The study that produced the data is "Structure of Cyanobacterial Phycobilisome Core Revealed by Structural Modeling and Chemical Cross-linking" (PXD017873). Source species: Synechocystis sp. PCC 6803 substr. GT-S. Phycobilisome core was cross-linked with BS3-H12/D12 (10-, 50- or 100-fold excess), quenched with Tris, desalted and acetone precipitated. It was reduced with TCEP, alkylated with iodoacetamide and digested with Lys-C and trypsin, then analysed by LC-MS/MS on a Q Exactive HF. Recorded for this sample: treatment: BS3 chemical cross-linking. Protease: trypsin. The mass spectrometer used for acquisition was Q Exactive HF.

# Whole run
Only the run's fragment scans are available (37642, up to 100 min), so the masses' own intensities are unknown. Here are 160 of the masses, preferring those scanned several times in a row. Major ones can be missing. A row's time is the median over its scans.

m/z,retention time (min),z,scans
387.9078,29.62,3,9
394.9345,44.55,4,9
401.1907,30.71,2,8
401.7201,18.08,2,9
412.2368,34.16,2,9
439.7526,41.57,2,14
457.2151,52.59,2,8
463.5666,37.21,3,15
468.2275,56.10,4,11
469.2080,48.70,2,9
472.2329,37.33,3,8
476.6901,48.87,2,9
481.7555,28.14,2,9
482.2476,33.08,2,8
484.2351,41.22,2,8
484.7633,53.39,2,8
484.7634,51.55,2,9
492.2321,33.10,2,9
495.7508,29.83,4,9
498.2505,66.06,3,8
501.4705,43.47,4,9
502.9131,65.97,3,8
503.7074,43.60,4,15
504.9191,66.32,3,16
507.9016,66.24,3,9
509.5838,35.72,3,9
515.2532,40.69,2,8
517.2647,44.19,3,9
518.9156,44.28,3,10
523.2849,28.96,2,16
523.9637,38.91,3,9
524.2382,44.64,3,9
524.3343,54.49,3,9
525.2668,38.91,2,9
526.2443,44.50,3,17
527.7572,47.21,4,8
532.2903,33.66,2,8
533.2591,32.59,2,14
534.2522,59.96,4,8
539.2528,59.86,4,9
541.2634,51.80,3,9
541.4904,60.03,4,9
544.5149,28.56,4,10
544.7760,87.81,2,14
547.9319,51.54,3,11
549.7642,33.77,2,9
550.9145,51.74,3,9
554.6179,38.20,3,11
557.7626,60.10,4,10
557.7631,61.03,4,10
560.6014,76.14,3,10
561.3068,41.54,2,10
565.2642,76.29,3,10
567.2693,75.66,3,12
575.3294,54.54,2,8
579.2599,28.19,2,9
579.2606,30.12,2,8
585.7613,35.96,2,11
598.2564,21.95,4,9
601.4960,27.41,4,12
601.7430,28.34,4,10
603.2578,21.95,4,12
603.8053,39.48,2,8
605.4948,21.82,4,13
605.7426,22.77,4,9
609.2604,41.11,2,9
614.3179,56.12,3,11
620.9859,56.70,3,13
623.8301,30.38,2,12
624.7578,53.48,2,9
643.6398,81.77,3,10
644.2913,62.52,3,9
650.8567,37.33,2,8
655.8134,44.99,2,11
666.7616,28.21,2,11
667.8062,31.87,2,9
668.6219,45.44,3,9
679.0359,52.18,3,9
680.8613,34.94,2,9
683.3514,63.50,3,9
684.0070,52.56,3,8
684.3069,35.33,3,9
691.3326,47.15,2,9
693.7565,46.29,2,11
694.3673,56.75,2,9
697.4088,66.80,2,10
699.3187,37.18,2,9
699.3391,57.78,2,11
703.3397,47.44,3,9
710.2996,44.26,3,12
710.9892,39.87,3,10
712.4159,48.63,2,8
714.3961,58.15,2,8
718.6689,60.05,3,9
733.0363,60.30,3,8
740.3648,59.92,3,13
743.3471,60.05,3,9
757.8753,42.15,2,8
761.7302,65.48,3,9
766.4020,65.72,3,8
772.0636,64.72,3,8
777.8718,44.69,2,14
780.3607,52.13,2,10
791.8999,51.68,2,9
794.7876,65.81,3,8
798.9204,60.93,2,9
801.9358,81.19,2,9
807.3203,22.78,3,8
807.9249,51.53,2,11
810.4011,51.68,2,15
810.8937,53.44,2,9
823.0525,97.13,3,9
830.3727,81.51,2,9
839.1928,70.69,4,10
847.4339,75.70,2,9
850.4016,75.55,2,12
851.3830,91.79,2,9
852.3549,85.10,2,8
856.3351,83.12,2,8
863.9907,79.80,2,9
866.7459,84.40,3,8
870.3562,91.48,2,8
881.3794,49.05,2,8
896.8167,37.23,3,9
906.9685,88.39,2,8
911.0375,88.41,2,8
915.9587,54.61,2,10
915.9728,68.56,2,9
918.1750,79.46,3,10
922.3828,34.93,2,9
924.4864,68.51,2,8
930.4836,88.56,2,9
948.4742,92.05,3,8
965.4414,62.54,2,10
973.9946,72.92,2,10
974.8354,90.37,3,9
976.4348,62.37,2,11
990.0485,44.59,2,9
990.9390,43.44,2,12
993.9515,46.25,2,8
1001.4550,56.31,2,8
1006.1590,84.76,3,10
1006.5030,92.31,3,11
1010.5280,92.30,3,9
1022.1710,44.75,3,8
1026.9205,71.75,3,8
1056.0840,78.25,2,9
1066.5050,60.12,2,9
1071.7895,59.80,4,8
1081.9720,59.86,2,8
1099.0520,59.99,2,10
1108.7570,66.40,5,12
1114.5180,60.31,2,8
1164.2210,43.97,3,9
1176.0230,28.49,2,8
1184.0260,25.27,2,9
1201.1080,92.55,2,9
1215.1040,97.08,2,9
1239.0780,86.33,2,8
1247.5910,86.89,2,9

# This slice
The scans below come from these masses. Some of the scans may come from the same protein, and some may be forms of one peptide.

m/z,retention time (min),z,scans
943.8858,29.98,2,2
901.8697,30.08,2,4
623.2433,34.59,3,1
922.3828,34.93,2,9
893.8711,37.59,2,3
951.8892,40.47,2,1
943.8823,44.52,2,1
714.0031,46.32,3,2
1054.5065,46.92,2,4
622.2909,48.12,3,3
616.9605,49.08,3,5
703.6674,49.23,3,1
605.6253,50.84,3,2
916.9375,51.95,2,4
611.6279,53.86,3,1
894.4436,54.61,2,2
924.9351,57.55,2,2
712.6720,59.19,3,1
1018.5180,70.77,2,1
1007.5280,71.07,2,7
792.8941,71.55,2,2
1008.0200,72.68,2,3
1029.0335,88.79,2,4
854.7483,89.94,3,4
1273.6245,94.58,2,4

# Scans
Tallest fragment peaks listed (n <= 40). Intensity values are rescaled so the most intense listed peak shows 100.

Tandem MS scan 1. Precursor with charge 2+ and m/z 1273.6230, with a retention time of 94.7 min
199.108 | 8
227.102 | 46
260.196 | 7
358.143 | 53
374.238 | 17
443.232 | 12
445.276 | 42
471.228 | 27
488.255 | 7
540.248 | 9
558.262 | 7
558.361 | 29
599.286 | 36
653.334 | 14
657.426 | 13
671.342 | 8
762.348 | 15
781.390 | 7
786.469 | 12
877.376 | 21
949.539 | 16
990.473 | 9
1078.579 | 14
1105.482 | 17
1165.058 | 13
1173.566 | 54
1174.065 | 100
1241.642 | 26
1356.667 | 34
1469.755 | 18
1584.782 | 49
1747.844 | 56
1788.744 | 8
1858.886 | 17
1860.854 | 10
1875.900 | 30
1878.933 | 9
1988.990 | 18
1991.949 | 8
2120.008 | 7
Peaks accounted for:
| m/z | ion |
|---|---|
| 260.196 | y2 |
| 374.238 | y3 |
| 445.276 | y4 |
| 558.361 | y5 |
| 657.426 | y6 |
| 786.469 | y7 |
| 949.539 | y8 |
| 1078.579 | y9 |
| 1241.642 | y10 |
| 1356.667 | y11 |
| 1469.755 | y12 |
| 1584.782 | y13 |
| 1747.844 | y14 |
| 1875.900 | y15 |
| 1988.990 | y16 |
| 2120.008 | y17 |
| 1173.566 | y19++ |
| 558.262 | b5 |
| 671.342 | b6 |
| 1858.886 | y15-NH3 |
| 1165.058 | y19-NH3++ |
| 540.248 | b5-H2O |
| 653.334 | b6-H2O |
| 781.390 | b7-H2O |
| 199.108 | PE-CO internal |
| 227.102 | PE internal |
| 358.143 | PEM internal |
| 471.228 | PEML internal |
| 599.286 | PEMLQ internal |
| 762.348 | PEMLQY internal |
| 1174.065 | y19++ 13C |
Potential peptides:
1) TVPEMLQYDLDYEYEVIANLK, probability 99%
From: Bacterial ferritin (bfrA, P24602)

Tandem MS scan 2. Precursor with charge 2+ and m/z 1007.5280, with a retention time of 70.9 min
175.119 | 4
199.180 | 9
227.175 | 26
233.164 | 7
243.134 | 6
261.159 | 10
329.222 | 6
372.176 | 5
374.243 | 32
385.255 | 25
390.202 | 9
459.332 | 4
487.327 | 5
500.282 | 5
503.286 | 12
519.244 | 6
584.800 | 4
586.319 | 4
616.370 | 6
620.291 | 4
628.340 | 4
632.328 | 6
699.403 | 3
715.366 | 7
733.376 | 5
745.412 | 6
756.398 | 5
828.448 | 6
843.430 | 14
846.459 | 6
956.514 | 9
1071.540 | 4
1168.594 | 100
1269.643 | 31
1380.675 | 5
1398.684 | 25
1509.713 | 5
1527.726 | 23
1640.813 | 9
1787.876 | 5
Peaks accounted for:
| m/z | ion |
|---|---|
| 175.119 | y1 |
| 385.255 | y3 |
| 500.282 | y4 |
| 628.340 | y5 |
| 756.398 | y6 |
| 843.430 | y7 |
| 956.514 | y8 |
| 1071.540 | y9 |
| 1168.594 | y10 |
| 584.800 | y10++ |
| 1269.643 | y11 |
| 1398.684 | y12 |
| 1527.726 | y13 |
| 1640.813 | y14 |
| 1787.876 | y15 |
| 227.175 | b2 |
| 374.243 | b3 |
| 487.327 | b4 |
| 616.370 | b5 |
| 745.412 | b6 |
| 846.459 | b7 |
| 1380.675 | y12-H2O |
| 1509.713 | y13-H2O |
| 828.448 | b7-H2O |
| 199.180 | a2 |
| 459.332 | a4 |
| 233.164 | LF-CO internal |
| 243.134 | LE internal |
| 261.159 | LF internal |
| 372.176 | LEE internal |
| 390.202 | FLE internal |
| 503.286 | LFLE internal |
| 519.244 | FLEE internal |
Potential peptides:
1) ILFLEETPDLSQQDPIR, probability 99%
From: Bacterial ferritin (bfrA, P24602)

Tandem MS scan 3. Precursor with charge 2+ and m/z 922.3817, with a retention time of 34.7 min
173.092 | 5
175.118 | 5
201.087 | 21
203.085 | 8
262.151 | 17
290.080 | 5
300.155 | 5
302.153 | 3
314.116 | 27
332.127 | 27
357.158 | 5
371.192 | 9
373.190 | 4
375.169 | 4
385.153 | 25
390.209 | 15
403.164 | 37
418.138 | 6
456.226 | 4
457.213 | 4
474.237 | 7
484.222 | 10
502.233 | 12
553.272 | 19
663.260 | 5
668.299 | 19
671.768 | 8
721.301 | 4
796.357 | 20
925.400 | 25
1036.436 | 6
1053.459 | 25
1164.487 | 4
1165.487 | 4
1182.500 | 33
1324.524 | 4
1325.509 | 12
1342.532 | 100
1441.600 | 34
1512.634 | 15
Peaks accounted for:
| m/z | ion |
|---|---|
| 175.118 | y1 |
| 262.151 | y2 |
| 390.209 | y3 |
| 553.272 | y4 |
| 668.299 | y5 |
| 796.357 | y6 |
| 925.400 | y7 |
| 1053.459 | y8 |
| 1182.500 | y9 |
| 1342.532 | y10 |
| 671.768 | y10++ |
| 1441.600 | y11 |
| 721.301 | y11++ |
| 1512.634 | y12 |
| 201.087 | b2 |
| 332.127 | b3 |
| 403.164 | b4 |
| 502.233 | b5 |
| 1036.436 | y8-NH3 |
| 1164.487 | y9-H2O |
| 1324.524 | y10-H2O |
| 1325.509 | y10-NH3 |
| 663.260 | y10-NH3++ |
| 314.116 | b3-H2O |
| 385.153 | b4-H2O |
| 484.222 | b5-H2O |
| 173.092 | a2 |
| 375.169 | a4 |
| 474.237 | a5 |
| 203.085 | AM internal |
| 290.080 | C(cam)E internal |
| 302.153 | MAV internal |
| 373.190 | AMAV internal |
| 418.138 | C(cam)EQ internal |
| 1165.487 | y9-H2O 13C |
Potential peptides:
1) EAMAVC(cam)EQEQDYQSR, probability 99%
From: Bacterial ferritin (bfrA, P24602)

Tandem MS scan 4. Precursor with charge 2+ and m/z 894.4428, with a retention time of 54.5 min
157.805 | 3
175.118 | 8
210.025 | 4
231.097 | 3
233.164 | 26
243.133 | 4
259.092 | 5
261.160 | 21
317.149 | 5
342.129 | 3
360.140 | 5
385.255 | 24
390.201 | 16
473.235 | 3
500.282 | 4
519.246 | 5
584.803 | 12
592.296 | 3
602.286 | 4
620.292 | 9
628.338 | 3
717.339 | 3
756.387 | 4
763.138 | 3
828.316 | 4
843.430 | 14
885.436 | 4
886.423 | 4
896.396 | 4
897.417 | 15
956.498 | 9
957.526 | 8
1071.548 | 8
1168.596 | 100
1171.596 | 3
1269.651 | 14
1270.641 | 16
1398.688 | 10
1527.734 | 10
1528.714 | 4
Relative to scan 2, this peptide measures about 226.17 Da lighter. Shared peaks include that scan's y7, y8, y9, y10, y10++, y11, y12 and y13. Moved by the same mass: that scan's b4 to 261.160 (b2 here), b5 to 390.201 (b3 here), b6 to 519.246 (b4 here), b7 to 620.292 (b5 here).
Peaks accounted for:
| m/z | ion |
|---|---|
| 175.118 | y1 |
| 385.255 | y3 |
| 500.282 | y4 |
| 628.338 | y5 |
| 756.387 | y6 |
| 843.430 | y7 |
| 956.498 | y8 |
| 1071.548 | y9 |
| 1168.596 | y10 |
| 584.803 | y10++ |
| 1269.651 | y11 |
| 1398.688 | y12 |
| 1527.734 | y13 |
| 261.160 | b2 |
| 390.201 | b3 |
| 519.246 | b4 |
| 620.292 | b5 |
| 717.339 | b6 |
| 602.286 | b5-H2O |
| 233.164 | a2 |
| 592.296 | a5 |
| 885.436 | prec-H2O++ |
| 231.097 | ET internal |
| 243.133 | LE internal |
| 259.092 | EE internal |
| 342.129 | EET-H2O internal |
| 360.140 | EET internal |
Potential peptides:
1) FLEETPDLSQQDPIR, probability 99%
From: Bacterial ferritin (bfrA, P24602)

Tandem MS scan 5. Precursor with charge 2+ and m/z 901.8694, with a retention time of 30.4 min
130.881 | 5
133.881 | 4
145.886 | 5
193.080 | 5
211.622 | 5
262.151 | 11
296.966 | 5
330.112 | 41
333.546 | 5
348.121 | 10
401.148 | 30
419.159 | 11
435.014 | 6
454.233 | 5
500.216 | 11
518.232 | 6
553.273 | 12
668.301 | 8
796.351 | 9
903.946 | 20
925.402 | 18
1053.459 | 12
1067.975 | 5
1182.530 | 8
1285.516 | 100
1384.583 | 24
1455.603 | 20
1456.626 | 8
Relative to scan 3, this peptide measures about 41.02 Da lighter. Shared peaks include that scan's y2, y4, y5, y6, y7 and y8.
Peaks accounted for:
| m/z | ion |
|---|---|
| 262.151 | y2 |
| 553.273 | y4 |
| 668.301 | y5 |
| 796.351 | y6 |
| 925.402 | y7 |
| 1053.459 | y8 |
| 1285.516 | y10 |
| 1384.583 | y11 |
| 1455.603 | y12 |
| 348.121 | b3 |
| 419.159 | b4 |
| 518.232 | b5 |
| 330.112 | b3-H2O |
| 401.148 | b4-H2O |
| 454.233 | b5-CH4SO |
| 500.216 | b5-H2O |
Potential peptides:
1) EAM(ox)AVCEQEQDYQSR, probability 99%
From: Bacterial ferritin (bfrA, P24602)

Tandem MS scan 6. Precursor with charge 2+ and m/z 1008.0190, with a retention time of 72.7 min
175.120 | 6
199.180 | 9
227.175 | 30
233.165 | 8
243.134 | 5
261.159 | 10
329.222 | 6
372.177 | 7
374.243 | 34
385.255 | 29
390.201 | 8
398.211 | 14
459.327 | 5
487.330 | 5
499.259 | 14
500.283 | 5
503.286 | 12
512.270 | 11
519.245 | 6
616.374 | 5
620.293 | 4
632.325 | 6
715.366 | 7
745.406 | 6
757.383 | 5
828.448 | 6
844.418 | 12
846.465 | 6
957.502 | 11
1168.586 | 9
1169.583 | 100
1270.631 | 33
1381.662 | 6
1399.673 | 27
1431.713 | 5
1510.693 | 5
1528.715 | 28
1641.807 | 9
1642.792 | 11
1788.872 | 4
Relative to scan 2, this peptide measures about 0.98 Da heavier. Recurring here: that scan's b3, b4, b5, b6, b7, y1, y3 and y4. Shifted by that mass: that scan's y6 to 757.383, y7 to 844.418, y8 to 957.502, y10 to 1169.583, y11 to 1270.631.
Peaks accounted for:
| m/z | ion |
|---|---|
| 175.120 | y1 |
| 385.255 | y3 |
| 500.283 | y4 |
| 757.383 | y6 |
| 844.418 | y7 |
| 957.502 | y8 |
| 1169.583 | y10 |
| 1270.631 | y11 |
| 1399.673 | y12 |
| 1528.715 | y13 |
| 1641.807 | y14 |
| 1788.872 | y15 |
| 227.175 | b2 |
| 374.243 | b3 |
| 487.330 | b4 |
| 616.374 | b5 |
| 745.406 | b6 |
| 846.465 | b7 |
| 1381.662 | y12-H2O |
| 1510.693 | y13-H2O |
| 828.448 | b7-H2O |
| 199.180 | a2 |
| 233.165 | LF-CO internal |
| 243.134 | LE internal |
| 261.159 | LF internal |
| 372.177 | LEE internal |
| 390.201 | FLE internal |
| 503.286 | LFLE internal |
| 519.245 | FLEE internal |
Potential peptides:
1) ILFLEETPDLSQQ(deam)DPIR, probability 55%
2) ILFLEETPDLSQ(deam)QDPIR, probability 45%
Localization is not certain.
From: Bacterial ferritin (bfrA, P24602)

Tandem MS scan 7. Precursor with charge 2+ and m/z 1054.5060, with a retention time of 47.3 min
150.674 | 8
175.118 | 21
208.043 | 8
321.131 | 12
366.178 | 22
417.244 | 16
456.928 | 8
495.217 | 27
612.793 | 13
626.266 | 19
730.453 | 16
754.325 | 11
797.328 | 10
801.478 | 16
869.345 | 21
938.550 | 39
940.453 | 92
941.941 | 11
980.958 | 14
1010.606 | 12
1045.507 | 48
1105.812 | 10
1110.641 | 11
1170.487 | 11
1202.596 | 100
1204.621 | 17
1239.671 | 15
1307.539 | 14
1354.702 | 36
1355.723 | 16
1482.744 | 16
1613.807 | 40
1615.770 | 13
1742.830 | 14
Peaks accounted for:
| m/z | ion |
|---|---|
| 175.118 | y1 |
| 417.244 | y3 |
| 730.453 | y6 |
| 801.478 | y7 |
| 938.550 | y8 |
| 1110.641 | y10 |
| 1239.671 | y11 |
| 1354.702 | y12 |
| 1482.744 | y13 |
| 1613.807 | y14 |
| 1742.830 | y15 |
| 940.453 | y16++ |
| 366.178 | b3 |
| 495.217 | b4 |
| 626.266 | b5 |
| 754.325 | b6 |
| 869.345 | b7 |
| 1170.487 | b10 |
| 1307.539 | b11 |
| 1045.507 | prec-H2O++ |
Potential peptides:
1) IDHEMQDETAHASLLIER, probability 99%
From: Bacterial ferritin (bfrA, P24602)

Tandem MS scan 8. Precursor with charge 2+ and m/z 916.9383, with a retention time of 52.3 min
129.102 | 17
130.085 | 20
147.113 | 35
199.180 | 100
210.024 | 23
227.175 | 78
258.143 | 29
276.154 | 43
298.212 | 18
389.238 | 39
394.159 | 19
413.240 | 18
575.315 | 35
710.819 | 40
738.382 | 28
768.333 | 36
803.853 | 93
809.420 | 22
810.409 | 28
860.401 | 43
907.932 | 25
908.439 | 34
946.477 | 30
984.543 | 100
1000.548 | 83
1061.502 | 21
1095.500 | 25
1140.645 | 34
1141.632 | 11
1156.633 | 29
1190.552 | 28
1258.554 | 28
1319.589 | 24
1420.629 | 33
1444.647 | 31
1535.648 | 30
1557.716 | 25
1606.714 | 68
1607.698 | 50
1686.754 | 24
Peaks accounted for:
| m/z | ion |
|---|---|
| 147.113 | y1 |
| 276.154 | y2 |
| 389.238 | y3 |
| 575.315 | y4 |
| 738.382 | y5 |
| 809.420 | y6 |
| 946.477 | y7 |
| 1061.502 | y8 |
| 1190.552 | y9 |
| 1319.589 | y10 |
| 1420.629 | y11 |
| 710.819 | y11++ |
| 1535.648 | y12 |
| 768.333 | y12++ |
| 1606.714 | y13 |
| 803.853 | y13++ |
| 860.401 | y14++ |
| 227.175 | b2 |
| 298.212 | b3 |
| 413.240 | b4 |
| 1095.500 | b10 |
| 1258.554 | b11 |
| 1444.647 | b12 |
| 1557.716 | b13 |
| 1686.754 | b14 |
| 129.102 | y1-H2O |
| 130.085 | y1-NH3 |
| 258.143 | y2-H2O |
| 199.180 | a2 |
| 907.932 | prec-H2O++ |
| 908.439 | prec-H2O++ 13C |
Potential peptides:
1) ILADTEEDHAYWLEK, probability 99%
From: Bacterial ferritin (bfrA, P24602)

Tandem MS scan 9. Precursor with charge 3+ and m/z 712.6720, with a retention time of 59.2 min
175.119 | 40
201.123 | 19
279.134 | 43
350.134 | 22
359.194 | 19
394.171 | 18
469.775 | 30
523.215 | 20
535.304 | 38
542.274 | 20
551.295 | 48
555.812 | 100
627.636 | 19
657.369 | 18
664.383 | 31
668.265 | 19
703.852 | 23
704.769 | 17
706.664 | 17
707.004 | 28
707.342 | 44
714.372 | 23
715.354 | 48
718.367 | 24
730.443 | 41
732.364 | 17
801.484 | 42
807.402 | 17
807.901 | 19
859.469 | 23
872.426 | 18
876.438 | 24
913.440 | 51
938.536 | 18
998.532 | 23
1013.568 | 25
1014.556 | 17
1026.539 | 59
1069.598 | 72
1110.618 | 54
Peaks accounted for:
| m/z | ion |
|---|---|
| 175.119 | y1 |
| 730.443 | y6 |
| 801.484 | y7 |
| 938.536 | y8 |
| 469.775 | y8++ |
| 1110.618 | y10 |
| 555.812 | y10++ |
| 807.402 | y14++ |
| 394.171 | b3 |
| 523.215 | b4 |
| 668.265 | b11++ |
| 706.664 | prec-H2O+++ |
| 707.004 | prec-NH3+++ |
| 707.342 | prec-NH3+++ 13C |
| 807.901 | y14++ 13C |
Potential peptides:
1) (fo)-IDHEMQDETAHASLLIER, probability 35%
From: Bacterial ferritin (bfrA, P24602), if the peptide is right

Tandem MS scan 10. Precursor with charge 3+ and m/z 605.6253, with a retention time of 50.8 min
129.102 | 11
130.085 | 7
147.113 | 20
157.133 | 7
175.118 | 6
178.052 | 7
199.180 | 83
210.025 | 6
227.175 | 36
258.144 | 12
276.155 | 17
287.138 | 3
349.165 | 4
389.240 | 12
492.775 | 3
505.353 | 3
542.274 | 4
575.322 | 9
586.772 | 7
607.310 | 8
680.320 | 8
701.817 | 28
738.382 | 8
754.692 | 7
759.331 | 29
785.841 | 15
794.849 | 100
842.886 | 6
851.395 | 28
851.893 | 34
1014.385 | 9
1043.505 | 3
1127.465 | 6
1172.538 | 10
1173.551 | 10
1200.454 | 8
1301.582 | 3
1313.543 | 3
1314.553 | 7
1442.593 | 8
Relative to scan 8, the neutral mass is about 18.01 Da lighter. Shared peaks include scan 8's b2, y1, y2, y3, y4 and y5. Shifted by that mass, divided by the ion's charge: scan 8's y9 to 1172.538, y10 to 1301.582, y11++ to 701.817, y12++ to 759.331, y13++ to 794.849.
Peaks accounted for:
| m/z | ion |
|---|---|
| 147.113 | y1 |
| 276.155 | y2 |
| 389.240 | y3 |
| 575.322 | y4 |
| 738.382 | y5 |
| 1172.538 | y9 |
| 586.772 | y9++ |
| 1301.582 | y10 |
| 701.817 | y11++ |
| 759.331 | y12++ |
| 794.849 | y13++ |
| 851.395 | y14++ |
| 227.175 | b2 |
| 129.102 | y1-H2O |
| 130.085 | y1-NH3 |
| 258.144 | y2-H2O |
| 785.841 | y13-H2O++ |
| 842.886 | y14-NH3++ |
| 199.180 | a2 |
| 851.893 | y14++ 13C |
| 1173.551 | y9 13C |
Potential peptides:
1) ILADTEED(-h2o)HAYWLEK, probability 80%
2) ILADTEE(-h2o)DHAYWLEK, probability 5%
Localization is not certain.
From: Bacterial ferritin (bfrA, P24602)

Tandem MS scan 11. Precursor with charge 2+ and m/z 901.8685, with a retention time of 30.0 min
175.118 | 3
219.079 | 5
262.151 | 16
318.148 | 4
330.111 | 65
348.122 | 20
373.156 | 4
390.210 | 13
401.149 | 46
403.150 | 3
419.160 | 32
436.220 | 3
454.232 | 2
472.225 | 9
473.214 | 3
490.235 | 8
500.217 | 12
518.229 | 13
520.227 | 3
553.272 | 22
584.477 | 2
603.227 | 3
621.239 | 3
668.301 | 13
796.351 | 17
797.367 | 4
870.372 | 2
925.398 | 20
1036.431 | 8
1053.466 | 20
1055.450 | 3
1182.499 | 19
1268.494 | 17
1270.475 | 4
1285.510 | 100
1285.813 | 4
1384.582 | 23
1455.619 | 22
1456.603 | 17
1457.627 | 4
Same precursor as scan 5 and at about the same time. Shared peaks include scan 5's y4, y5, y6, y7, y8, y10, y11 and y12.
Peaks accounted for:
| m/z | ion |
|---|---|
| 175.118 | y1 |
| 262.151 | y2 |
| 390.210 | y3 |
| 553.272 | y4 |
| 668.301 | y5 |
| 796.351 | y6 |
| 925.398 | y7 |
| 1053.466 | y8 |
| 1182.499 | y9 |
| 1285.510 | y10 |
| 1384.582 | y11 |
| 1455.619 | y12 |
| 348.122 | b3 |
| 419.160 | b4 |
| 518.229 | b5 |
| 621.239 | b6 |
| 1036.431 | y8-NH3 |
| 1268.494 | y10-NH3 |
| 330.111 | b3-H2O |
| 401.149 | b4-H2O |
| 454.232 | b5-CH4SO |
| 500.217 | b5-H2O |
| 603.227 | b6-H2O |
| 490.235 | a5 |
| 219.079 | AM(ox) internal |
| 318.148 | M(ox)AV internal |
Potential peptides:
1) EAM(ox)AVCEQEQDYQSR, probability 99%
From: Bacterial ferritin (bfrA, P24602)

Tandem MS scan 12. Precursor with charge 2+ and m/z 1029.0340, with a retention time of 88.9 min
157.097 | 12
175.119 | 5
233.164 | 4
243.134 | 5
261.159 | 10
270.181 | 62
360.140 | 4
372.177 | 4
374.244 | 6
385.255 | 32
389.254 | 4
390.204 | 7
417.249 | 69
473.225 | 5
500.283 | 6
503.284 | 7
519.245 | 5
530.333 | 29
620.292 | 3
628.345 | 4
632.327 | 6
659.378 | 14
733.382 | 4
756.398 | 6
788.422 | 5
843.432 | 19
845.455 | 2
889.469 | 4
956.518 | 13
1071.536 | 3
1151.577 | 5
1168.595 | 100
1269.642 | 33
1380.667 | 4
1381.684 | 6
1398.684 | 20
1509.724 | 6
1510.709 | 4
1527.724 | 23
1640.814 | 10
Against scan 2, the neutral mass is about 43.01 Da heavier. The peaks in common include that scan's y7, y8, y9, y10, y11, y12, y13 and y14. Moved by the same mass: scan 2's b2 to 270.181, b3 to 417.249, b4 to 530.333, b5 to 659.378, b6 to 788.422.
Peaks accounted for:
| m/z | ion |
|---|---|
| 175.119 | y1 |
| 385.255 | y3 |
| 500.283 | y4 |
| 628.345 | y5 |
| 756.398 | y6 |
| 843.432 | y7 |
| 956.518 | y8 |
| 1071.536 | y9 |
| 1168.595 | y10 |
| 1269.642 | y11 |
| 1398.684 | y12 |
| 1527.724 | y13 |
| 1640.814 | y14 |
| 157.097 | b1 |
| 270.181 | b2 |
| 417.249 | b3 |
| 530.333 | b4 |
| 659.378 | b5 |
| 788.422 | b6 |
| 889.469 | b7 |
| 1151.577 | y10-NH3 |
| 1380.667 | y12-H2O |
| 1509.724 | y13-H2O |
| 1510.709 | y13-NH3 |
| 389.254 | a3 |
| 233.164 | LF-CO internal |
| 243.134 | LE internal |
| 261.159 | LF internal |
| 360.140 | EET internal |
| 372.177 | LEE internal |
| 374.244 | LFL internal |
| 390.204 | FLE internal |
| 473.225 | LEET internal |
| 503.284 | LFLE internal |
| 519.245 | FLEE internal |
Potential peptides:
1) (carb)-ILFLEETPDLSQQDPIR, probability 90%
From: Bacterial ferritin (bfrA, P24602)

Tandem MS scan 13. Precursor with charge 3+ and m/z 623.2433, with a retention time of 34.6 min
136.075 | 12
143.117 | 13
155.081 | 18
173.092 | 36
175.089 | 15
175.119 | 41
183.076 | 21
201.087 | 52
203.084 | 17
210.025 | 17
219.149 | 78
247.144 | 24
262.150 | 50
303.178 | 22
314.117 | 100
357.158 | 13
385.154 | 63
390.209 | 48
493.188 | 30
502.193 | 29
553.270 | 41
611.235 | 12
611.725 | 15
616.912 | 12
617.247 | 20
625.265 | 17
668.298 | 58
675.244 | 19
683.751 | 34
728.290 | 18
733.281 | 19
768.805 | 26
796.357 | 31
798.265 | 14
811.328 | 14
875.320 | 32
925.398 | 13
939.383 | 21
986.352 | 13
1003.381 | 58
Against scan 3, this peptide measures about 23.96 Da heavier. The peaks in common include scan 3's b2, y1, y2, y3, y4, y5 and y6. Moved by the same mass, divided by the ion's charge: that scan's y10++ to 683.751, y11++ to 733.281.
Peaks accounted for:
| m/z | ion |
|---|---|
| 175.119 | y1 |
| 262.150 | y2 |
| 390.209 | y3 |
| 553.270 | y4 |
| 668.298 | y5 |
| 796.357 | y6 |
| 683.751 | y10++ |
| 733.281 | y11++ |
| 768.805 | y12++ |
| 201.087 | b2 |
| 183.076 | b2-H2O |
| 314.117 | b3-H2O |
| 385.154 | b4-H2O |
| 173.092 | a2 |
| 175.089 | AM-CO internal |
| 203.084 | AM internal |
| 136.075 | Y immonium |
Potential peptides:
1) EAMAVC(cam)EQEQDYQSR + an aluminium ion in place of three protons (+23.958 Da) (site open), probability 90%
From: Bacterial ferritin (bfrA, P24602)

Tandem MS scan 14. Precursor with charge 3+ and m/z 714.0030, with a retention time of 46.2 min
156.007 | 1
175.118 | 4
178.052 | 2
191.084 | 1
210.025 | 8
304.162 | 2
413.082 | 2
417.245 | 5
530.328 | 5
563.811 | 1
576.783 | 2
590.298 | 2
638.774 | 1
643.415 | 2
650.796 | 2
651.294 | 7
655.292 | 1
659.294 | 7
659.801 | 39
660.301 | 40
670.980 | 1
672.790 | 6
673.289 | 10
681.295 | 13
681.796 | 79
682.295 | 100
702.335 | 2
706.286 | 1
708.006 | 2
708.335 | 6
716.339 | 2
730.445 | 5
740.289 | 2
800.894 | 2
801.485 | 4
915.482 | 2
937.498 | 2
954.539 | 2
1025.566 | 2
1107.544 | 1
Peaks accounted for:
| m/z | ion |
|---|---|
| 175.118 | y1 |
| 304.162 | y2 |
| 417.245 | y3 |
| 530.328 | y4 |
| 643.415 | y5 |
| 730.445 | y6 |
| 801.485 | y7 |
| 954.539 | y8 |
| 1025.566 | y9 |
| 563.811 | y10++ |
| 937.498 | y8-NH3 |
| 740.289 | b13-H2O++ |
| 708.006 | prec-H2O+++ |
| 708.335 | prec-NH3+++ |
Potential peptides:
1) IDHEM(ox)QDETAH(ox)ASLLIER, probability 35%
From: Bacterial ferritin (bfrA, P24602), if the peptide is right

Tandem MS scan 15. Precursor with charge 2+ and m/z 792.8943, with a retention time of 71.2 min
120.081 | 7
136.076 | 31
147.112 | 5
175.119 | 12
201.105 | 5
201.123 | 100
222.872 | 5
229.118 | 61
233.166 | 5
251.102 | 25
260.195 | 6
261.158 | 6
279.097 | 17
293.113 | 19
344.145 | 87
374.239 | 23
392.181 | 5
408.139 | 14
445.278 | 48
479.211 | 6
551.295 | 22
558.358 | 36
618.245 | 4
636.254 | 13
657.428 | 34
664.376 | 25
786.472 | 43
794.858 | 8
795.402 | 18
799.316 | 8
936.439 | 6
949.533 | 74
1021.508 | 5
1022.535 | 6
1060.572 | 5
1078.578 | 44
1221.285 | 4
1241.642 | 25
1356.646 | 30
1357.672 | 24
Against scan 1, the neutral mass is about 961.46 Da lighter. The peaks in common include that scan's y3, y4, y5, y6, y7, y8, y9 and y10.
Peaks accounted for:
| m/z | ion |
|---|---|
| 147.112 | y1 |
| 260.195 | y2 |
| 374.239 | y3 |
| 445.278 | y4 |
| 558.358 | y5 |
| 657.428 | y6 |
| 786.472 | y7 |
| 949.533 | y8 |
| 1078.578 | y9 |
| 1241.642 | y10 |
| 229.118 | b2 |
| 344.145 | b3 |
| 636.254 | b5 |
| 799.316 | b6 |
| 1060.572 | y9-H2O |
| 618.245 | b5-H2O |
| 201.123 | a2 |
| 251.102 | DY-CO internal |
| 279.097 | DY internal |
| 293.113 | YE internal |
| 392.181 | LDY internal |
| 408.139 | DYE internal |
| 136.076 | Y immonium |
Potential peptides:
1) DLDYEYEVIANLK, probability 99%
From: Bacterial ferritin (bfrA, P24602)

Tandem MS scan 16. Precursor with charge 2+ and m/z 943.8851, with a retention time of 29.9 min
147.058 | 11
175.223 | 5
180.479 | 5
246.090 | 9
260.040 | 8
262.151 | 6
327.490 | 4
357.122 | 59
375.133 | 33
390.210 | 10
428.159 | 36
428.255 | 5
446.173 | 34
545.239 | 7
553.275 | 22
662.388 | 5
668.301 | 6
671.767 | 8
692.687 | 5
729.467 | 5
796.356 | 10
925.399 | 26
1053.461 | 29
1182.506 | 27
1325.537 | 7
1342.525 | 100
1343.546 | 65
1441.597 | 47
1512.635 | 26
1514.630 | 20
Peaks accounted for:
| m/z | ion |
|---|---|
| 262.151 | y2 |
| 390.210 | y3 |
| 553.275 | y4 |
| 668.301 | y5 |
| 796.356 | y6 |
| 925.399 | y7 |
| 1053.461 | y8 |
| 1182.506 | y9 |
| 1342.525 | y10 |
| 671.767 | y10++ |
| 1441.597 | y11 |
| 1512.635 | y12 |
| 375.133 | b3 |
| 446.173 | b4 |
| 545.239 | b5 |
| 357.122 | b3-H2O |
| 428.159 | b4-H2O |
Potential peptides:
1) (carb)-EAMAVC(cam)EQEQDYQSR, probability 30%
From: Bacterial ferritin (bfrA, P24602), if the peptide is right

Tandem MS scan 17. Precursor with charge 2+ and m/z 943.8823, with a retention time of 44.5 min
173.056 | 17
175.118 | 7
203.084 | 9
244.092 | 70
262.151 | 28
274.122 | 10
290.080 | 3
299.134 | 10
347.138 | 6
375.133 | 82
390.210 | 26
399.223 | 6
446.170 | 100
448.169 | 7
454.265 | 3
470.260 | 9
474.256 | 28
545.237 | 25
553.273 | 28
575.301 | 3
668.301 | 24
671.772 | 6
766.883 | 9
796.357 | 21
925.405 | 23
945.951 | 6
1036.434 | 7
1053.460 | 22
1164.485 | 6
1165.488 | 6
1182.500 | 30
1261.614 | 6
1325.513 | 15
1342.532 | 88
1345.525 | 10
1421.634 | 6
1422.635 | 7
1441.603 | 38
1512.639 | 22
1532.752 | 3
Against scan 3, the neutral mass is about 43.00 Da heavier. Shared peaks include scan 3's y6, y7, y8, y9, y10, y10++, y11 and y12. Moved by the same mass: scan 3's b2 to 244.092, b3 to 375.133, b4 to 446.170, b5 to 545.237.
Peaks accounted for:
| m/z | ion |
|---|---|
| 175.118 | y1 |
| 262.151 | y2 |
| 390.210 | y3 |
| 553.273 | y4 |
| 668.301 | y5 |
| 796.357 | y6 |
| 925.405 | y7 |
| 1053.460 | y8 |
| 1182.500 | y9 |
| 1342.532 | y10 |
| 671.772 | y10++ |
| 1441.603 | y11 |
| 1512.639 | y12 |
| 173.056 | b1 |
| 244.092 | b2 |
| 375.133 | b3 |
| 446.170 | b4 |
| 545.237 | b5 |
| 1036.434 | y8-NH3 |
| 1164.485 | y9-H2O |
| 1325.513 | y10-NH3 |
| 347.138 | a3 |
| 203.084 | AM internal |
| 274.122 | AMA internal |
| 290.080 | C(cam)E internal |
| 1165.488 | y9-H2O 13C |
Potential peptides:
1) (carb)-EAMAVC(cam)EQEQDYQSR, probability 90%
From: Bacterial ferritin (bfrA, P24602)

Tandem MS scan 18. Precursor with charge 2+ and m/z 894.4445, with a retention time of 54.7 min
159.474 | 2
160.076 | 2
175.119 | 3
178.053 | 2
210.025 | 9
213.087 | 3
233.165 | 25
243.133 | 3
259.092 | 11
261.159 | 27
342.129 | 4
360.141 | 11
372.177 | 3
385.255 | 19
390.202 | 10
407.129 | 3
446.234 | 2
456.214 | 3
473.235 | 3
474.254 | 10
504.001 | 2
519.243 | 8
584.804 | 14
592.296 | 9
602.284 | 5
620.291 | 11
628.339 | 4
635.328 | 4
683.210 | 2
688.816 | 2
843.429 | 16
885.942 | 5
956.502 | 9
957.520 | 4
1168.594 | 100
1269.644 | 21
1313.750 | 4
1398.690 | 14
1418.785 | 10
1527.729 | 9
The same precursor as scan 4 and at about the same time. Shared peaks include that scan's y3, y5, y7, y10, y10++, y11, y12 and y13.
Peaks accounted for:
| m/z | ion |
|---|---|
| 175.119 | y1 |
| 385.255 | y3 |
| 628.339 | y5 |
| 843.429 | y7 |
| 1168.594 | y10 |
| 584.804 | y10++ |
| 1269.644 | y11 |
| 635.328 | y11++ |
| 1398.690 | y12 |
| 1527.729 | y13 |
| 261.159 | b2 |
| 390.202 | b3 |
| 519.243 | b4 |
| 620.291 | b5 |
| 602.284 | b5-H2O |
| 233.165 | a2 |
| 592.296 | a5 |
| 213.087 | PD internal |
| 243.133 | LE internal |
| 259.092 | EE internal |
| 342.129 | EET-H2O internal |
| 360.141 | EET internal |
| 372.177 | LEE internal |
Potential peptides:
1) FLEETPDLSQQDPIR, probability 99%
From: Bacterial ferritin (bfrA, P24602)

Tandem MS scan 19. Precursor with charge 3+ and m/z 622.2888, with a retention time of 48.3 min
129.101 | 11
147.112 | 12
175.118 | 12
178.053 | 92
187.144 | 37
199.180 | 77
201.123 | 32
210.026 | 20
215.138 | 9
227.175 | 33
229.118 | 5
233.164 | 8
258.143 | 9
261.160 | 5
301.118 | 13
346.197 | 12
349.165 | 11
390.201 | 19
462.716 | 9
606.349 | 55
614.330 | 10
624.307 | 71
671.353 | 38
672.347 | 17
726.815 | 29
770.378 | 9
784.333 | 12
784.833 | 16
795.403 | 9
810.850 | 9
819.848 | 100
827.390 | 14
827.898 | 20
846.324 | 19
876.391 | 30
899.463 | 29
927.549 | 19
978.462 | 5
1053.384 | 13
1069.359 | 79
Compared with scan 8, the neutral mass is about 31.98 Da heavier. Shared peaks include that scan's b2 and y1. Moved by the same mass, divided by the ion's charge: scan 8's y5 to 770.378, y7 to 978.462, y11++ to 726.815, y12++ to 784.333, y13++ to 819.848.
Peaks accounted for:
| m/z | ion |
|---|---|
| 147.112 | y1 |
| 770.378 | y5 |
| 978.462 | y7 |
| 726.815 | y11++ |
| 784.333 | y12++ |
| 819.848 | y13++ |
| 876.391 | y14++ |
| 227.175 | b2 |
| 129.101 | y1-H2O |
| 258.143 | y2-H2O |
| 810.850 | y13-H2O++ |
| 199.180 | a2 |
| 784.833 | y12++ 13C |
Potential peptides:
1) ILADTEEDHAYW(diox)LEK, probability 85%
From: Bacterial ferritin (bfrA, P24602)

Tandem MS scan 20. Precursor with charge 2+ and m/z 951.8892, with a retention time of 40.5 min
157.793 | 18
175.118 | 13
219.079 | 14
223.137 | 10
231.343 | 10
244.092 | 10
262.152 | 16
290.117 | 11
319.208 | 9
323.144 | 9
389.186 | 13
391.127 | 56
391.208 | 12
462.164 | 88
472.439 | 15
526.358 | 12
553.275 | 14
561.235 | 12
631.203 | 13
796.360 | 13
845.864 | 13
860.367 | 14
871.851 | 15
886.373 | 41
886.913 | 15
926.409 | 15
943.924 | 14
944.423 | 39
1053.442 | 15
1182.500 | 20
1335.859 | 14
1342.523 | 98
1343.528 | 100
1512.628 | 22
Against scan 17, this peptide measures about 16.01 Da heavier. Shared peaks include that scan's y1, y2, y4, y6, y8, y9, y10 and y12.
Peaks accounted for:
| m/z | ion |
|---|---|
| 175.118 | y1 |
| 262.152 | y2 |
| 553.275 | y4 |
| 796.360 | y6 |
| 1053.442 | y8 |
| 1182.500 | y9 |
| 1342.523 | y10 |
| 1512.628 | y12 |
| 244.092 | b2 |
| 391.127 | b3 |
| 462.164 | b4 |
| 561.235 | b5 |
| 219.079 | AM(ox) internal |
| 290.117 | AM(ox)A internal |
| 389.186 | AM(ox)AV internal |
| 1343.528 | y10 13C |
Potential peptides:
1) (carb)-EAM(ox)AVC(cam)EQEQDYQSR, probability 90%
From: Bacterial ferritin (bfrA, P24602)

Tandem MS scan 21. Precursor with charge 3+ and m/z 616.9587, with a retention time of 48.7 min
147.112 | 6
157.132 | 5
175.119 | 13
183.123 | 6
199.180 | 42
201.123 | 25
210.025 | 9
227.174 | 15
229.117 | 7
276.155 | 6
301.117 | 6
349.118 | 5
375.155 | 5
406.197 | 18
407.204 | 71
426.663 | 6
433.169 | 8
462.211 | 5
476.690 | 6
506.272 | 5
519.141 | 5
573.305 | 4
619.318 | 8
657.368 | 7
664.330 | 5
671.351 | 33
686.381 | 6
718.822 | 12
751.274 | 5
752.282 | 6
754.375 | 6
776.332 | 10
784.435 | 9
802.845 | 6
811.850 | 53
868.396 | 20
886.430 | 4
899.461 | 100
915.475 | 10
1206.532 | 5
Compared with scan 8, the neutral mass is about 15.99 Da heavier. Recurring here: scan 8's b2, y1 and y2. Shifted by that mass, divided by the ion's charge: that scan's y5 to 754.375, y9 to 1206.532, y11++ to 718.822, y12++ to 776.332, y13++ to 811.850.
Peaks accounted for:
| m/z | ion |
|---|---|
| 147.112 | y1 |
| 276.155 | y2 |
| 754.375 | y5 |
| 1206.532 | y9 |
| 718.822 | y11++ |
| 776.332 | y12++ |
| 811.850 | y13++ |
| 868.396 | y14++ |
| 227.174 | b2 |
| 573.305 | y4-H2O |
| 802.845 | y13-H2O++ |
| 199.180 | a2 |
Potential peptides:
1) ILADTEEDHAYW(ox)LEK, probability 70%
From: Bacterial ferritin (bfrA, P24602), if the peptide is right

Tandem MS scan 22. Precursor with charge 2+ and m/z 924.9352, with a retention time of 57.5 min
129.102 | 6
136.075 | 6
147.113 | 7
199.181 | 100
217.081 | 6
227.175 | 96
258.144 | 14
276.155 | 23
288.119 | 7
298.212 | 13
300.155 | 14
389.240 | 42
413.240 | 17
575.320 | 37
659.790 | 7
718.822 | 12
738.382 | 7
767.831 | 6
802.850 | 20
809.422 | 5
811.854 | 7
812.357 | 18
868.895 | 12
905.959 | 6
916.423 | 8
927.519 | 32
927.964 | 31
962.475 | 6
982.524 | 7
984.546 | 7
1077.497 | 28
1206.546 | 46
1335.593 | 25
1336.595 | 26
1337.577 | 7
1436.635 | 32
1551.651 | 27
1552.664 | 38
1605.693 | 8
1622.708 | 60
Compared with scan 8, this peptide measures about 15.99 Da heavier. Shared peaks include that scan's b3, b4, y1, y2, y3, y4, y5 and y6. Shifted by that mass: that scan's y7 to 962.475, y8 to 1077.497, y9 to 1206.546, y10 to 1335.593, y11 to 1436.635.
Peaks accounted for:
| m/z | ion |
|---|---|
| 147.113 | y1 |
| 276.155 | y2 |
| 389.240 | y3 |
| 575.320 | y4 |
| 738.382 | y5 |
| 809.422 | y6 |
| 962.475 | y7 |
| 1077.497 | y8 |
| 1206.546 | y9 |
| 1335.593 | y10 |
| 1436.635 | y11 |
| 718.822 | y11++ |
| 1551.651 | y12 |
| 1622.708 | y13 |
| 811.854 | y13++ |
| 227.175 | b2 |
| 298.212 | b3 |
| 413.240 | b4 |
| 129.102 | y1-H2O |
| 258.144 | y2-H2O |
| 659.790 | y10-NH3++ |
| 802.850 | y13-H2O++ |
| 199.181 | a2 |
| 916.423 | prec-NH3++ |
| 217.081 | DT internal |
| 288.119 | ADT internal |
| 300.155 | LAD internal |
| 136.075 | Y immonium |
| 1336.595 | y10 13C |
| 1552.664 | y12 13C |
Potential peptides:
1) ILADTEEDH(ox)AYWLEK, probability 90%
From: Bacterial ferritin (bfrA, P24602)

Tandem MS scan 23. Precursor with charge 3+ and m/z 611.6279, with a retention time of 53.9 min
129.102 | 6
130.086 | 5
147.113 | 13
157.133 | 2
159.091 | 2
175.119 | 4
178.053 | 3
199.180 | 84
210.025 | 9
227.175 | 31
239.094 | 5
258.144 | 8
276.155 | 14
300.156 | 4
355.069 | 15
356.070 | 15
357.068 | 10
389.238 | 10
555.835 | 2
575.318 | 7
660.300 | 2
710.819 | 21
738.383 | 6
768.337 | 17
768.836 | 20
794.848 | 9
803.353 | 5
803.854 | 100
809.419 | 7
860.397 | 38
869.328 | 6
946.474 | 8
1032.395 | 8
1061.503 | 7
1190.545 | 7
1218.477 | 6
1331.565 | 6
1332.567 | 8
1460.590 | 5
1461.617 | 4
Same neutral mass as scan 8, in a different charge state, but 2 min later. Shared peaks include scan 8's y6, y7, y8, y9, y11++, y12++, y13++ and y14++.
Peaks accounted for:
| m/z | ion |
|---|---|
| 147.113 | y1 |
| 276.155 | y2 |
| 389.238 | y3 |
| 575.318 | y4 |
| 738.383 | y5 |
| 809.419 | y6 |
| 946.474 | y7 |
| 1061.503 | y8 |
| 1190.545 | y9 |
| 660.300 | y10++ |
| 710.819 | y11++ |
| 768.337 | y12++ |
| 803.854 | y13++ |
| 860.397 | y14++ |
| 227.175 | b2 |
| 129.102 | y1-H2O |
| 130.086 | y1-NH3 |
| 258.144 | y2-H2O |
| 794.848 | y13-H2O++ |
| 199.180 | a2 |
| 300.156 | LAD internal |
| 159.091 | W immonium |
| 768.836 | y12++ 13C |
Potential peptides:
1) ILADTEEDHAYWLEK, probability 99%
From: Bacterial ferritin (bfrA, P24602)

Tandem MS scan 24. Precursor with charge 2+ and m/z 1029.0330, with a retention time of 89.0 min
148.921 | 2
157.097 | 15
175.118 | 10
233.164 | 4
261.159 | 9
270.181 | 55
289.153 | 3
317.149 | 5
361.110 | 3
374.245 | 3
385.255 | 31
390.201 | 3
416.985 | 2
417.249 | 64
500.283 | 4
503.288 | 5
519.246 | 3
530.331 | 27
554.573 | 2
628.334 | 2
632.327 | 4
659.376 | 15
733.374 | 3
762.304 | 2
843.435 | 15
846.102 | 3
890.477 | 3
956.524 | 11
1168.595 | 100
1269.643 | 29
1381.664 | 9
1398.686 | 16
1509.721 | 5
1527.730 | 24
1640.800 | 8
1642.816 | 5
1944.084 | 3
Same precursor as scan 12 and at about the same time. Shared peaks include scan 12's y5, y7, y8, y10, y11, y12, y13 and y14.
Peaks accounted for:
| m/z | ion |
|---|---|
| 175.118 | y1 |
| 385.255 | y3 |
| 500.283 | y4 |
| 628.334 | y5 |
| 843.435 | y7 |
| 956.524 | y8 |
| 1168.595 | y10 |
| 1269.643 | y11 |
| 1398.686 | y12 |
| 1527.730 | y13 |
| 1640.800 | y14 |
| 157.097 | b1 |
| 270.181 | b2 |
| 417.249 | b3 |
| 530.331 | b4 |
| 659.376 | b5 |
| 1381.664 | y12-NH3 |
| 1509.721 | y13-H2O |
| 233.164 | LF-CO internal |
| 261.159 | LF internal |
| 374.245 | LFL internal |
| 390.201 | FLE internal |
| 503.288 | LFLE internal |
| 519.246 | FLEE internal |
Potential peptides:
1) (carb)-ILFLEETPDLSQQDPIR, probability 90%
From: Bacterial ferritin (bfrA, P24602)

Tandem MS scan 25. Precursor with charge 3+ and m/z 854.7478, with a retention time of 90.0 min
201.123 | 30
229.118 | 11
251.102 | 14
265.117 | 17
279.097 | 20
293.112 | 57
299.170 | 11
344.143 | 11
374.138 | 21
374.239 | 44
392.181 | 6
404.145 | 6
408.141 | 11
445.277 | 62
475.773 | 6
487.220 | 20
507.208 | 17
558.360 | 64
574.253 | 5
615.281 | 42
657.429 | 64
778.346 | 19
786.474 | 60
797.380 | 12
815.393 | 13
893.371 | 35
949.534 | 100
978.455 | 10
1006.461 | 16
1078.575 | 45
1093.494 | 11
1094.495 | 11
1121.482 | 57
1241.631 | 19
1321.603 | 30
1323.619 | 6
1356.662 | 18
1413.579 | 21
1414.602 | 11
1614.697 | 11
Compared with scan 1, this peptide measures about 15.99 Da heavier. Recurring here: that scan's y4, y5, y6, y7, y8, y9, y10 and y11. Moved by the same mass: scan 1's b5 to 574.253.
Peaks accounted for:
| m/z | ion |
|---|---|
| 374.239 | y3 |
| 445.277 | y4 |
| 558.360 | y5 |
| 657.429 | y6 |
| 786.474 | y7 |
| 949.534 | y8 |
| 1078.575 | y9 |
| 1241.631 | y10 |
| 1356.662 | y11 |
| 201.123 | b2 |
| 574.253 | b5 |
| 815.393 | b7 |
| 978.455 | b8 |
| 1093.494 | b9 |
| 1321.603 | b11 |
| 797.380 | b7-H2O |
| 229.118 | DL internal |
| 251.102 | YD-CO internal |
| 265.117 | YE-CO internal |
| 279.097 | YD internal |
| 293.112 | YE internal |
| 299.170 | IAN internal |
| 344.143 | DLD internal |
| 374.138 | PEM(ox) internal |
| 392.181 | YDL internal |
| 408.141 | DYE internal |
| 487.220 | PEM(ox)L internal |
| 507.208 | YDLD internal |
| 615.281 | PEM(ox)LQ internal |
| 778.346 | PEM(ox)LQY internal |
| 1094.495 | b9 13C |
Potential peptides:
1) TVPEM(ox)LQYDLDYEYEVIANLK, probability 99%
From: Bacterial ferritin (bfrA, P24602)

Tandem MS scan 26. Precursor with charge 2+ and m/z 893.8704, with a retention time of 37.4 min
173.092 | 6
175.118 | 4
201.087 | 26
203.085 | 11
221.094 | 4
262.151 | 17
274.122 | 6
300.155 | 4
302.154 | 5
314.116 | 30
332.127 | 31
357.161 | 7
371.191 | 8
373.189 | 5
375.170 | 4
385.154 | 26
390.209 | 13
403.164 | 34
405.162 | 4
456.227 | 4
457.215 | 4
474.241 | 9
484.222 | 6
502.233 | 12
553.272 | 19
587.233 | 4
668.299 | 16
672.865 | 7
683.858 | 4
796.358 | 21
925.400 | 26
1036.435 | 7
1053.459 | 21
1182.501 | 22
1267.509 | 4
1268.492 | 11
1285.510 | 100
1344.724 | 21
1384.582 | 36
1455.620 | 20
Relative to scan 3, this peptide measures about 57.02 Da lighter. The peaks in common include scan 3's y2, y3, y4, y5, y6, y7, y8 and y9. Moved by the same mass: that scan's y10 to 1285.510, y11 to 1384.582, y12 to 1455.620.
Peaks accounted for:
| m/z | ion |
|---|---|
| 175.118 | y1 |
| 262.151 | y2 |
| 390.209 | y3 |
| 553.272 | y4 |
| 668.299 | y5 |
| 796.358 | y6 |
| 925.400 | y7 |
| 1053.459 | y8 |
| 1182.501 | y9 |
| 1285.510 | y10 |
| 1384.582 | y11 |
| 1455.620 | y12 |
| 201.087 | b2 |
| 332.127 | b3 |
| 403.164 | b4 |
| 502.233 | b5 |
| 1036.435 | y8-NH3 |
| 1267.509 | y10-H2O |
| 1268.492 | y10-NH3 |
| 314.116 | b3-H2O |
| 385.154 | b4-H2O |
| 484.222 | b5-H2O |
| 587.233 | b6-H2O |
| 173.092 | a2 |
| 375.170 | a4 |
| 203.085 | AM internal |
| 274.122 | AMA internal |
| 302.154 | MAV internal |
| 373.189 | AMAV internal |
| 405.162 | MAVC internal |
Potential peptides:
1) EAMAVCEQEQDYQSR, probability 99%
From: Bacterial ferritin (bfrA, P24602)

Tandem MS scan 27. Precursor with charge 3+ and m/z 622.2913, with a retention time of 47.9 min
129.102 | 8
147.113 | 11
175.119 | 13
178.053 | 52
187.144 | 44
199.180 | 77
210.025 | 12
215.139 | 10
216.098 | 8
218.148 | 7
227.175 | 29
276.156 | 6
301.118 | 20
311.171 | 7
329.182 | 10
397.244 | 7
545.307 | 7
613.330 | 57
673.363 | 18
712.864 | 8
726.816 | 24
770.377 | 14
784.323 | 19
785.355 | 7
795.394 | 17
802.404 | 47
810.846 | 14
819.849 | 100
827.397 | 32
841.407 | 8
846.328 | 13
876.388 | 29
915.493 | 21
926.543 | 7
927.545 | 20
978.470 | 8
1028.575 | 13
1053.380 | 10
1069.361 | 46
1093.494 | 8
The same precursor as scan 19 and at about the same time. Shared peaks include scan 19's b2, y1, y5, y7, y11++, y12++, y13++ and y14++.
Peaks accounted for:
| m/z | ion |
|---|---|
| 147.113 | y1 |
| 276.156 | y2 |
| 770.377 | y5 |
| 841.407 | y6 |
| 978.470 | y7 |
| 1093.494 | y8 |
| 726.816 | y11++ |
| 784.323 | y12++ |
| 819.849 | y13++ |
| 876.388 | y14++ |
| 227.175 | b2 |
| 129.102 | y1-H2O |
| 810.846 | y13-H2O++ |
| 199.180 | a2 |
Potential peptides:
1) ILADTEEDHAYW(diox)LEK, probability 85%
From: Bacterial ferritin (bfrA, P24602)

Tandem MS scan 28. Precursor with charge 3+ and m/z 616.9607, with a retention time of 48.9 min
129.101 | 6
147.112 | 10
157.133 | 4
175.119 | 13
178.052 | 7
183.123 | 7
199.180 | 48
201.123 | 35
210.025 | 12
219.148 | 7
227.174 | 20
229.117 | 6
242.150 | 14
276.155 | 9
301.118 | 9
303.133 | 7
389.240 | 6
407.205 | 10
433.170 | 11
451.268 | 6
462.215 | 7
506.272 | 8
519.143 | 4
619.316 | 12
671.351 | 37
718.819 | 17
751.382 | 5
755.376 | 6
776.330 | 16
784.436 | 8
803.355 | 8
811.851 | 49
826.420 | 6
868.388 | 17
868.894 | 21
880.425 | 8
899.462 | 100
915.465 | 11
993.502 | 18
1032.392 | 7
Same neutral mass as scan 22, at another charge, but 9 min earlier. A modification may sit on another residue here, which would move the fragments between the two sites. Recurring here: that scan's b2, y1, y2, y3, y11++ and y13++.
Peaks accounted for:
| m/z | ion |
|---|---|
| 147.112 | y1 |
| 276.155 | y2 |
| 389.240 | y3 |
| 718.819 | y11++ |
| 776.330 | y12++ |
| 811.851 | y13++ |
| 868.388 | y14++ |
| 227.174 | b2 |
| 129.101 | y1-H2O |
| 199.180 | a2 |
| 868.894 | y14++ 13C |
Potential peptides:
1) ILADTEEDHAYW(ox)LEK, probability 55%
2) ILADTEEDH(ox)AYWLEK, probability 10%
Localization is not certain.
From: Bacterial ferritin (bfrA, P24602), if the peptide is right

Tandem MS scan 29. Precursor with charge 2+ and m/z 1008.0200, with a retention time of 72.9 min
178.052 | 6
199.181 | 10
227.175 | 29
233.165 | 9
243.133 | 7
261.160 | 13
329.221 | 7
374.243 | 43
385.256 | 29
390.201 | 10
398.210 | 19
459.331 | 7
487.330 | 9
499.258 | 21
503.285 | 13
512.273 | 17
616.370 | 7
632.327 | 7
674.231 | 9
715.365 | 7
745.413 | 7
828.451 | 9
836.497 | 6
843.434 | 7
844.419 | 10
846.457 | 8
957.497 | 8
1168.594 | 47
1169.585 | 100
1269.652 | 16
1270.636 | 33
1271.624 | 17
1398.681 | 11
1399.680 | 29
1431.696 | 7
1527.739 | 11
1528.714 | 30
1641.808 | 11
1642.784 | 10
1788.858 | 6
Peaks accounted for:
| m/z | ion |
|---|---|
| 385.256 | y3 |
| 844.419 | y7 |
| 957.497 | y8 |
| 1169.585 | y10 |
| 1270.636 | y11 |
| 1399.680 | y12 |
| 1528.714 | y13 |
| 1641.808 | y14 |
| 1788.858 | y15 |
| 227.175 | b2 |
| 374.243 | b3 |
| 487.330 | b4 |
| 616.370 | b5 |
| 745.413 | b6 |
| 846.457 | b7 |
| 828.451 | b7-H2O |
| 199.181 | a2 |
| 459.331 | a4 |
| 233.165 | LF-CO internal |
| 243.133 | LE internal |
| 261.160 | LF internal |
| 390.201 | FLE internal |
| 503.285 | LFLE internal |
Potential peptides:
1) ILFLEETPDLSQ(deam)QDPIR, probability 50%
2) ILFLEETPDLSQQ(deam)DPIR, probability 45%
Localization is not certain.
From: Bacterial ferritin (bfrA, P24602)

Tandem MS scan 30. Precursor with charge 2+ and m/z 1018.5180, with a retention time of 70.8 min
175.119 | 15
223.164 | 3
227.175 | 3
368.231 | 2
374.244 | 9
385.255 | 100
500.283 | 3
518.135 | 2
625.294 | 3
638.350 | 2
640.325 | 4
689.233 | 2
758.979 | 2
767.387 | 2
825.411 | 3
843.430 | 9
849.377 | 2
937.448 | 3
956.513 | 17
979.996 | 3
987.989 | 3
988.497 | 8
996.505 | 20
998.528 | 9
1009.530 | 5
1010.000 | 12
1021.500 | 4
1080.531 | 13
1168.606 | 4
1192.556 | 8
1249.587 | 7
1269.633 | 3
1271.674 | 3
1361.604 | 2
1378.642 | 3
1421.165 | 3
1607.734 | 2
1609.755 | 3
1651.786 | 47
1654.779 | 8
Compared with scan 2, the neutral mass is about 21.98 Da heavier. Shared peaks include scan 2's b3, y1, y3, y4, y7, y8, y10 and y11. Moved by the same mass: scan 2's b5 to 638.350, b6 to 767.387.
Peaks accounted for:
| m/z | ion |
|---|---|
| 175.119 | y1 |
| 385.255 | y3 |
| 500.283 | y4 |
| 843.430 | y7 |
| 956.513 | y8 |
| 1168.606 | y10 |
| 1269.633 | y11 |
| 227.175 | b2 |
| 374.244 | b3 |
| 638.350 | b5 |
| 767.387 | b6 |
| 1080.531 | b9 |
| 1651.786 | b14 |
| 368.231 | y3-NH3 |
| 825.411 | y7-H2O |
| 1010.000 | prec-NH3++ |
Potential peptides:
1) ILFLEETPDLSQQDPIR plus a sodium ion in place of a proton (+21.982 Da), site not determined, probability 90%
From: Bacterial ferritin (bfrA, P24602)

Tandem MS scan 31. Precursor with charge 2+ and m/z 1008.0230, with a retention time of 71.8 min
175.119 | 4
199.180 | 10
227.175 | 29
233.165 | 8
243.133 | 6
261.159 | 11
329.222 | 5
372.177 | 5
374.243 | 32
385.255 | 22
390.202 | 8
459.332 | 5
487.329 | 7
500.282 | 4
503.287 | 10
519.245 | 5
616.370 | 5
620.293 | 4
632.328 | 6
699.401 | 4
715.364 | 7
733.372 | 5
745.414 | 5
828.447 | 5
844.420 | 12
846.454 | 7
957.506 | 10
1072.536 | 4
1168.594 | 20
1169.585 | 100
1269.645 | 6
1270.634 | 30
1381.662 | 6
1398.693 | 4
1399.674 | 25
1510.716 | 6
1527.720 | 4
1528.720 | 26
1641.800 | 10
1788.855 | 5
Compared with scan 2, the neutral mass is about 0.99 Da heavier. Shared peaks include that scan's b3, b4, b5, b6, b7, y1, y3 and y4. Shifted by that mass: that scan's y7 to 844.420, y8 to 957.506, y9 to 1072.536, y10 to 1169.585, y11 to 1270.634.
Peaks accounted for:
| m/z | ion |
|---|---|
| 175.119 | y1 |
| 385.255 | y3 |
| 500.282 | y4 |
| 844.420 | y7 |
| 957.506 | y8 |
| 1072.536 | y9 |
| 1169.585 | y10 |
| 1270.634 | y11 |
| 1399.674 | y12 |
| 1528.720 | y13 |
| 1641.800 | y14 |
| 1788.855 | y15 |
| 227.175 | b2 |
| 374.243 | b3 |
| 487.329 | b4 |
| 616.370 | b5 |
| 745.414 | b6 |
| 846.454 | b7 |
| 1381.662 | y12-H2O |
| 1510.716 | y13-H2O |
| 828.447 | b7-H2O |
| 199.180 | a2 |
| 459.332 | a4 |
| 233.165 | LF-CO internal |
| 243.133 | LE internal |
| 261.159 | LF internal |
| 372.177 | LEE internal |
| 390.202 | FLE internal |
| 503.287 | LFLE internal |
| 519.245 | FLEE internal |
Potential peptides:
1) ILFLEETPDLSQQ(deam)DPIR, probability 50%
2) ILFLEETPDLSQ(deam)QDPIR, probability 45%
Localization is not certain.
From: Bacterial ferritin (bfrA, P24602)

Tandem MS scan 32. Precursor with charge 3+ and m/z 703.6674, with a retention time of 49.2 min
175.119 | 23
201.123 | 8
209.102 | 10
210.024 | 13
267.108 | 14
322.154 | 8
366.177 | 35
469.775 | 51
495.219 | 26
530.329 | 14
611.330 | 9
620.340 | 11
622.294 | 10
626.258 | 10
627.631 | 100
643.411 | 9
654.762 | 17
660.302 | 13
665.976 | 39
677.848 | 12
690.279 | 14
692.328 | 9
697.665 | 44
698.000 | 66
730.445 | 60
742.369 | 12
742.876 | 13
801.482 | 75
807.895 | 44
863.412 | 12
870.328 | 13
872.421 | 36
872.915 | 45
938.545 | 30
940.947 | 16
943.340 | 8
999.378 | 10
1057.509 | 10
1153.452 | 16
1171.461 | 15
Against scan 7, this peptide measures about 0.98 Da heavier. The peaks in common include that scan's b3, b4, b5, y1, y6, y7 and y8. Shifted by that mass, divided by the ion's charge: that scan's b7 to 870.328, b10 to 1171.461, y16++ to 940.947.
Peaks accounted for:
| m/z | ion |
|---|---|
| 175.119 | y1 |
| 530.329 | y4 |
| 643.411 | y5 |
| 730.445 | y6 |
| 801.482 | y7 |
| 938.545 | y8 |
| 469.775 | y8++ |
| 620.340 | y11++ |
| 677.848 | y12++ |
| 742.369 | y13++ |
| 807.895 | y14++ |
| 872.421 | y15++ |
| 940.947 | y16++ |
| 627.631 | y16+++ |
| 665.976 | y17+++ |
| 366.177 | b3 |
| 495.219 | b4 |
| 626.258 | b5 |
| 870.328 | b7 |
| 999.378 | b8 |
| 1171.461 | b10 |
| 654.762 | b11++ |
| 690.279 | b12++ |
| 611.330 | y11-H2O++ |
| 863.412 | y15-H2O++ |
| 1153.452 | b10-H2O |
| 201.123 | a2 |
| 697.665 | prec-H2O+++ |
| 698.000 | prec-NH3+++ |
| 209.102 | AH internal |
| 267.108 | HE internal |
| 742.876 | y13++ 13C |
| 872.915 | y15++ 13C |
Potential peptides:
1) IDHEMQ(deam)DETAHASLLIER, probability 99%
From: Bacterial ferritin (bfrA, P24602)

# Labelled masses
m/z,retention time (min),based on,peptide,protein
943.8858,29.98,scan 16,(carb)-EAMAVC(cam)EQEQDYQSR (only a guess),"bfrA, if the peptide is right"
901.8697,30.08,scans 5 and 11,EAM(ox)AVCEQEQDYQSR,bfrA
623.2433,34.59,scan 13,"EAMAVC(cam)EQEQDYQSR, carrying an aluminium ion in place of three protons (+23.958 Da) at an undetermined site",bfrA
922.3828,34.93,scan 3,EAMAVC(cam)EQEQDYQSR,bfrA
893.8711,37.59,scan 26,EAMAVCEQEQDYQSR,bfrA
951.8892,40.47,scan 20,(carb)-EAM(ox)AVC(cam)EQEQDYQSR,bfrA
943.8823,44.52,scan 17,(carb)-EAMAVC(cam)EQEQDYQSR,bfrA
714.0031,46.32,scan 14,IDHEM(ox)QDETAH(ox)ASLLIER (only a guess),"bfrA, if the peptide is right"
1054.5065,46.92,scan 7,IDHEMQDETAHASLLIER,bfrA
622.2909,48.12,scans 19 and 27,ILADTEEDHAYW(diox)LEK,bfrA
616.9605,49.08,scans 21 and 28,ILADTEEDHAYW(ox)LEK (uncertain),"bfrA, if the peptide is right"
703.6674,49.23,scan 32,IDHEMQ(deam)DETAHASLLIER,bfrA
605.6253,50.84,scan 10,ILADTEED(-h2o)HAYWLEK (site uncertain),bfrA
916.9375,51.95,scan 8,ILADTEEDHAYWLEK,bfrA
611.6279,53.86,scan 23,ILADTEEDHAYWLEK,bfrA
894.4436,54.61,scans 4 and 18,FLEETPDLSQQDPIR,bfrA
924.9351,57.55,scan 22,ILADTEEDH(ox)AYWLEK,bfrA
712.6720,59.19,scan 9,(fo)-IDHEMQDETAHASLLIER (only a guess),"bfrA, if the peptide is right"
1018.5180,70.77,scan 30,ILFLEETPDLSQQDPIR + a sodium ion in place of a proton (+21.982 Da) (site open),bfrA
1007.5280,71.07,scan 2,ILFLEETPDLSQQDPIR,bfrA
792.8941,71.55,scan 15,DLDYEYEVIANLK,bfrA
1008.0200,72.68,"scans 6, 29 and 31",ILFLEETPDLSQQ(deam)DPIR (site uncertain),bfrA
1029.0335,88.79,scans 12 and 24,(carb)-ILFLEETPDLSQQDPIR,bfrA
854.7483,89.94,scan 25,TVPEM(ox)LQYDLDYEYEVIANLK,bfrA
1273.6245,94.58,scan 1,TVPEMLQYDLDYEYEVIANLK,bfrA

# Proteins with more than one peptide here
- Scans 1, 2, 3, 4, 5, 6, 7, 8, 10, 11, 12, 13, 15, 17, 18, 19, 20, 22, 23, 24, 25, 26, 27, 29, 30, 31 and 32: 7 peptides of Bacterial ferritin (bfrA, P24602). These scans cover residues 44-78, 82-117 and 123-137 of its 156 residues. Scans 9, 14, 16, 21 and 28 may belong here too.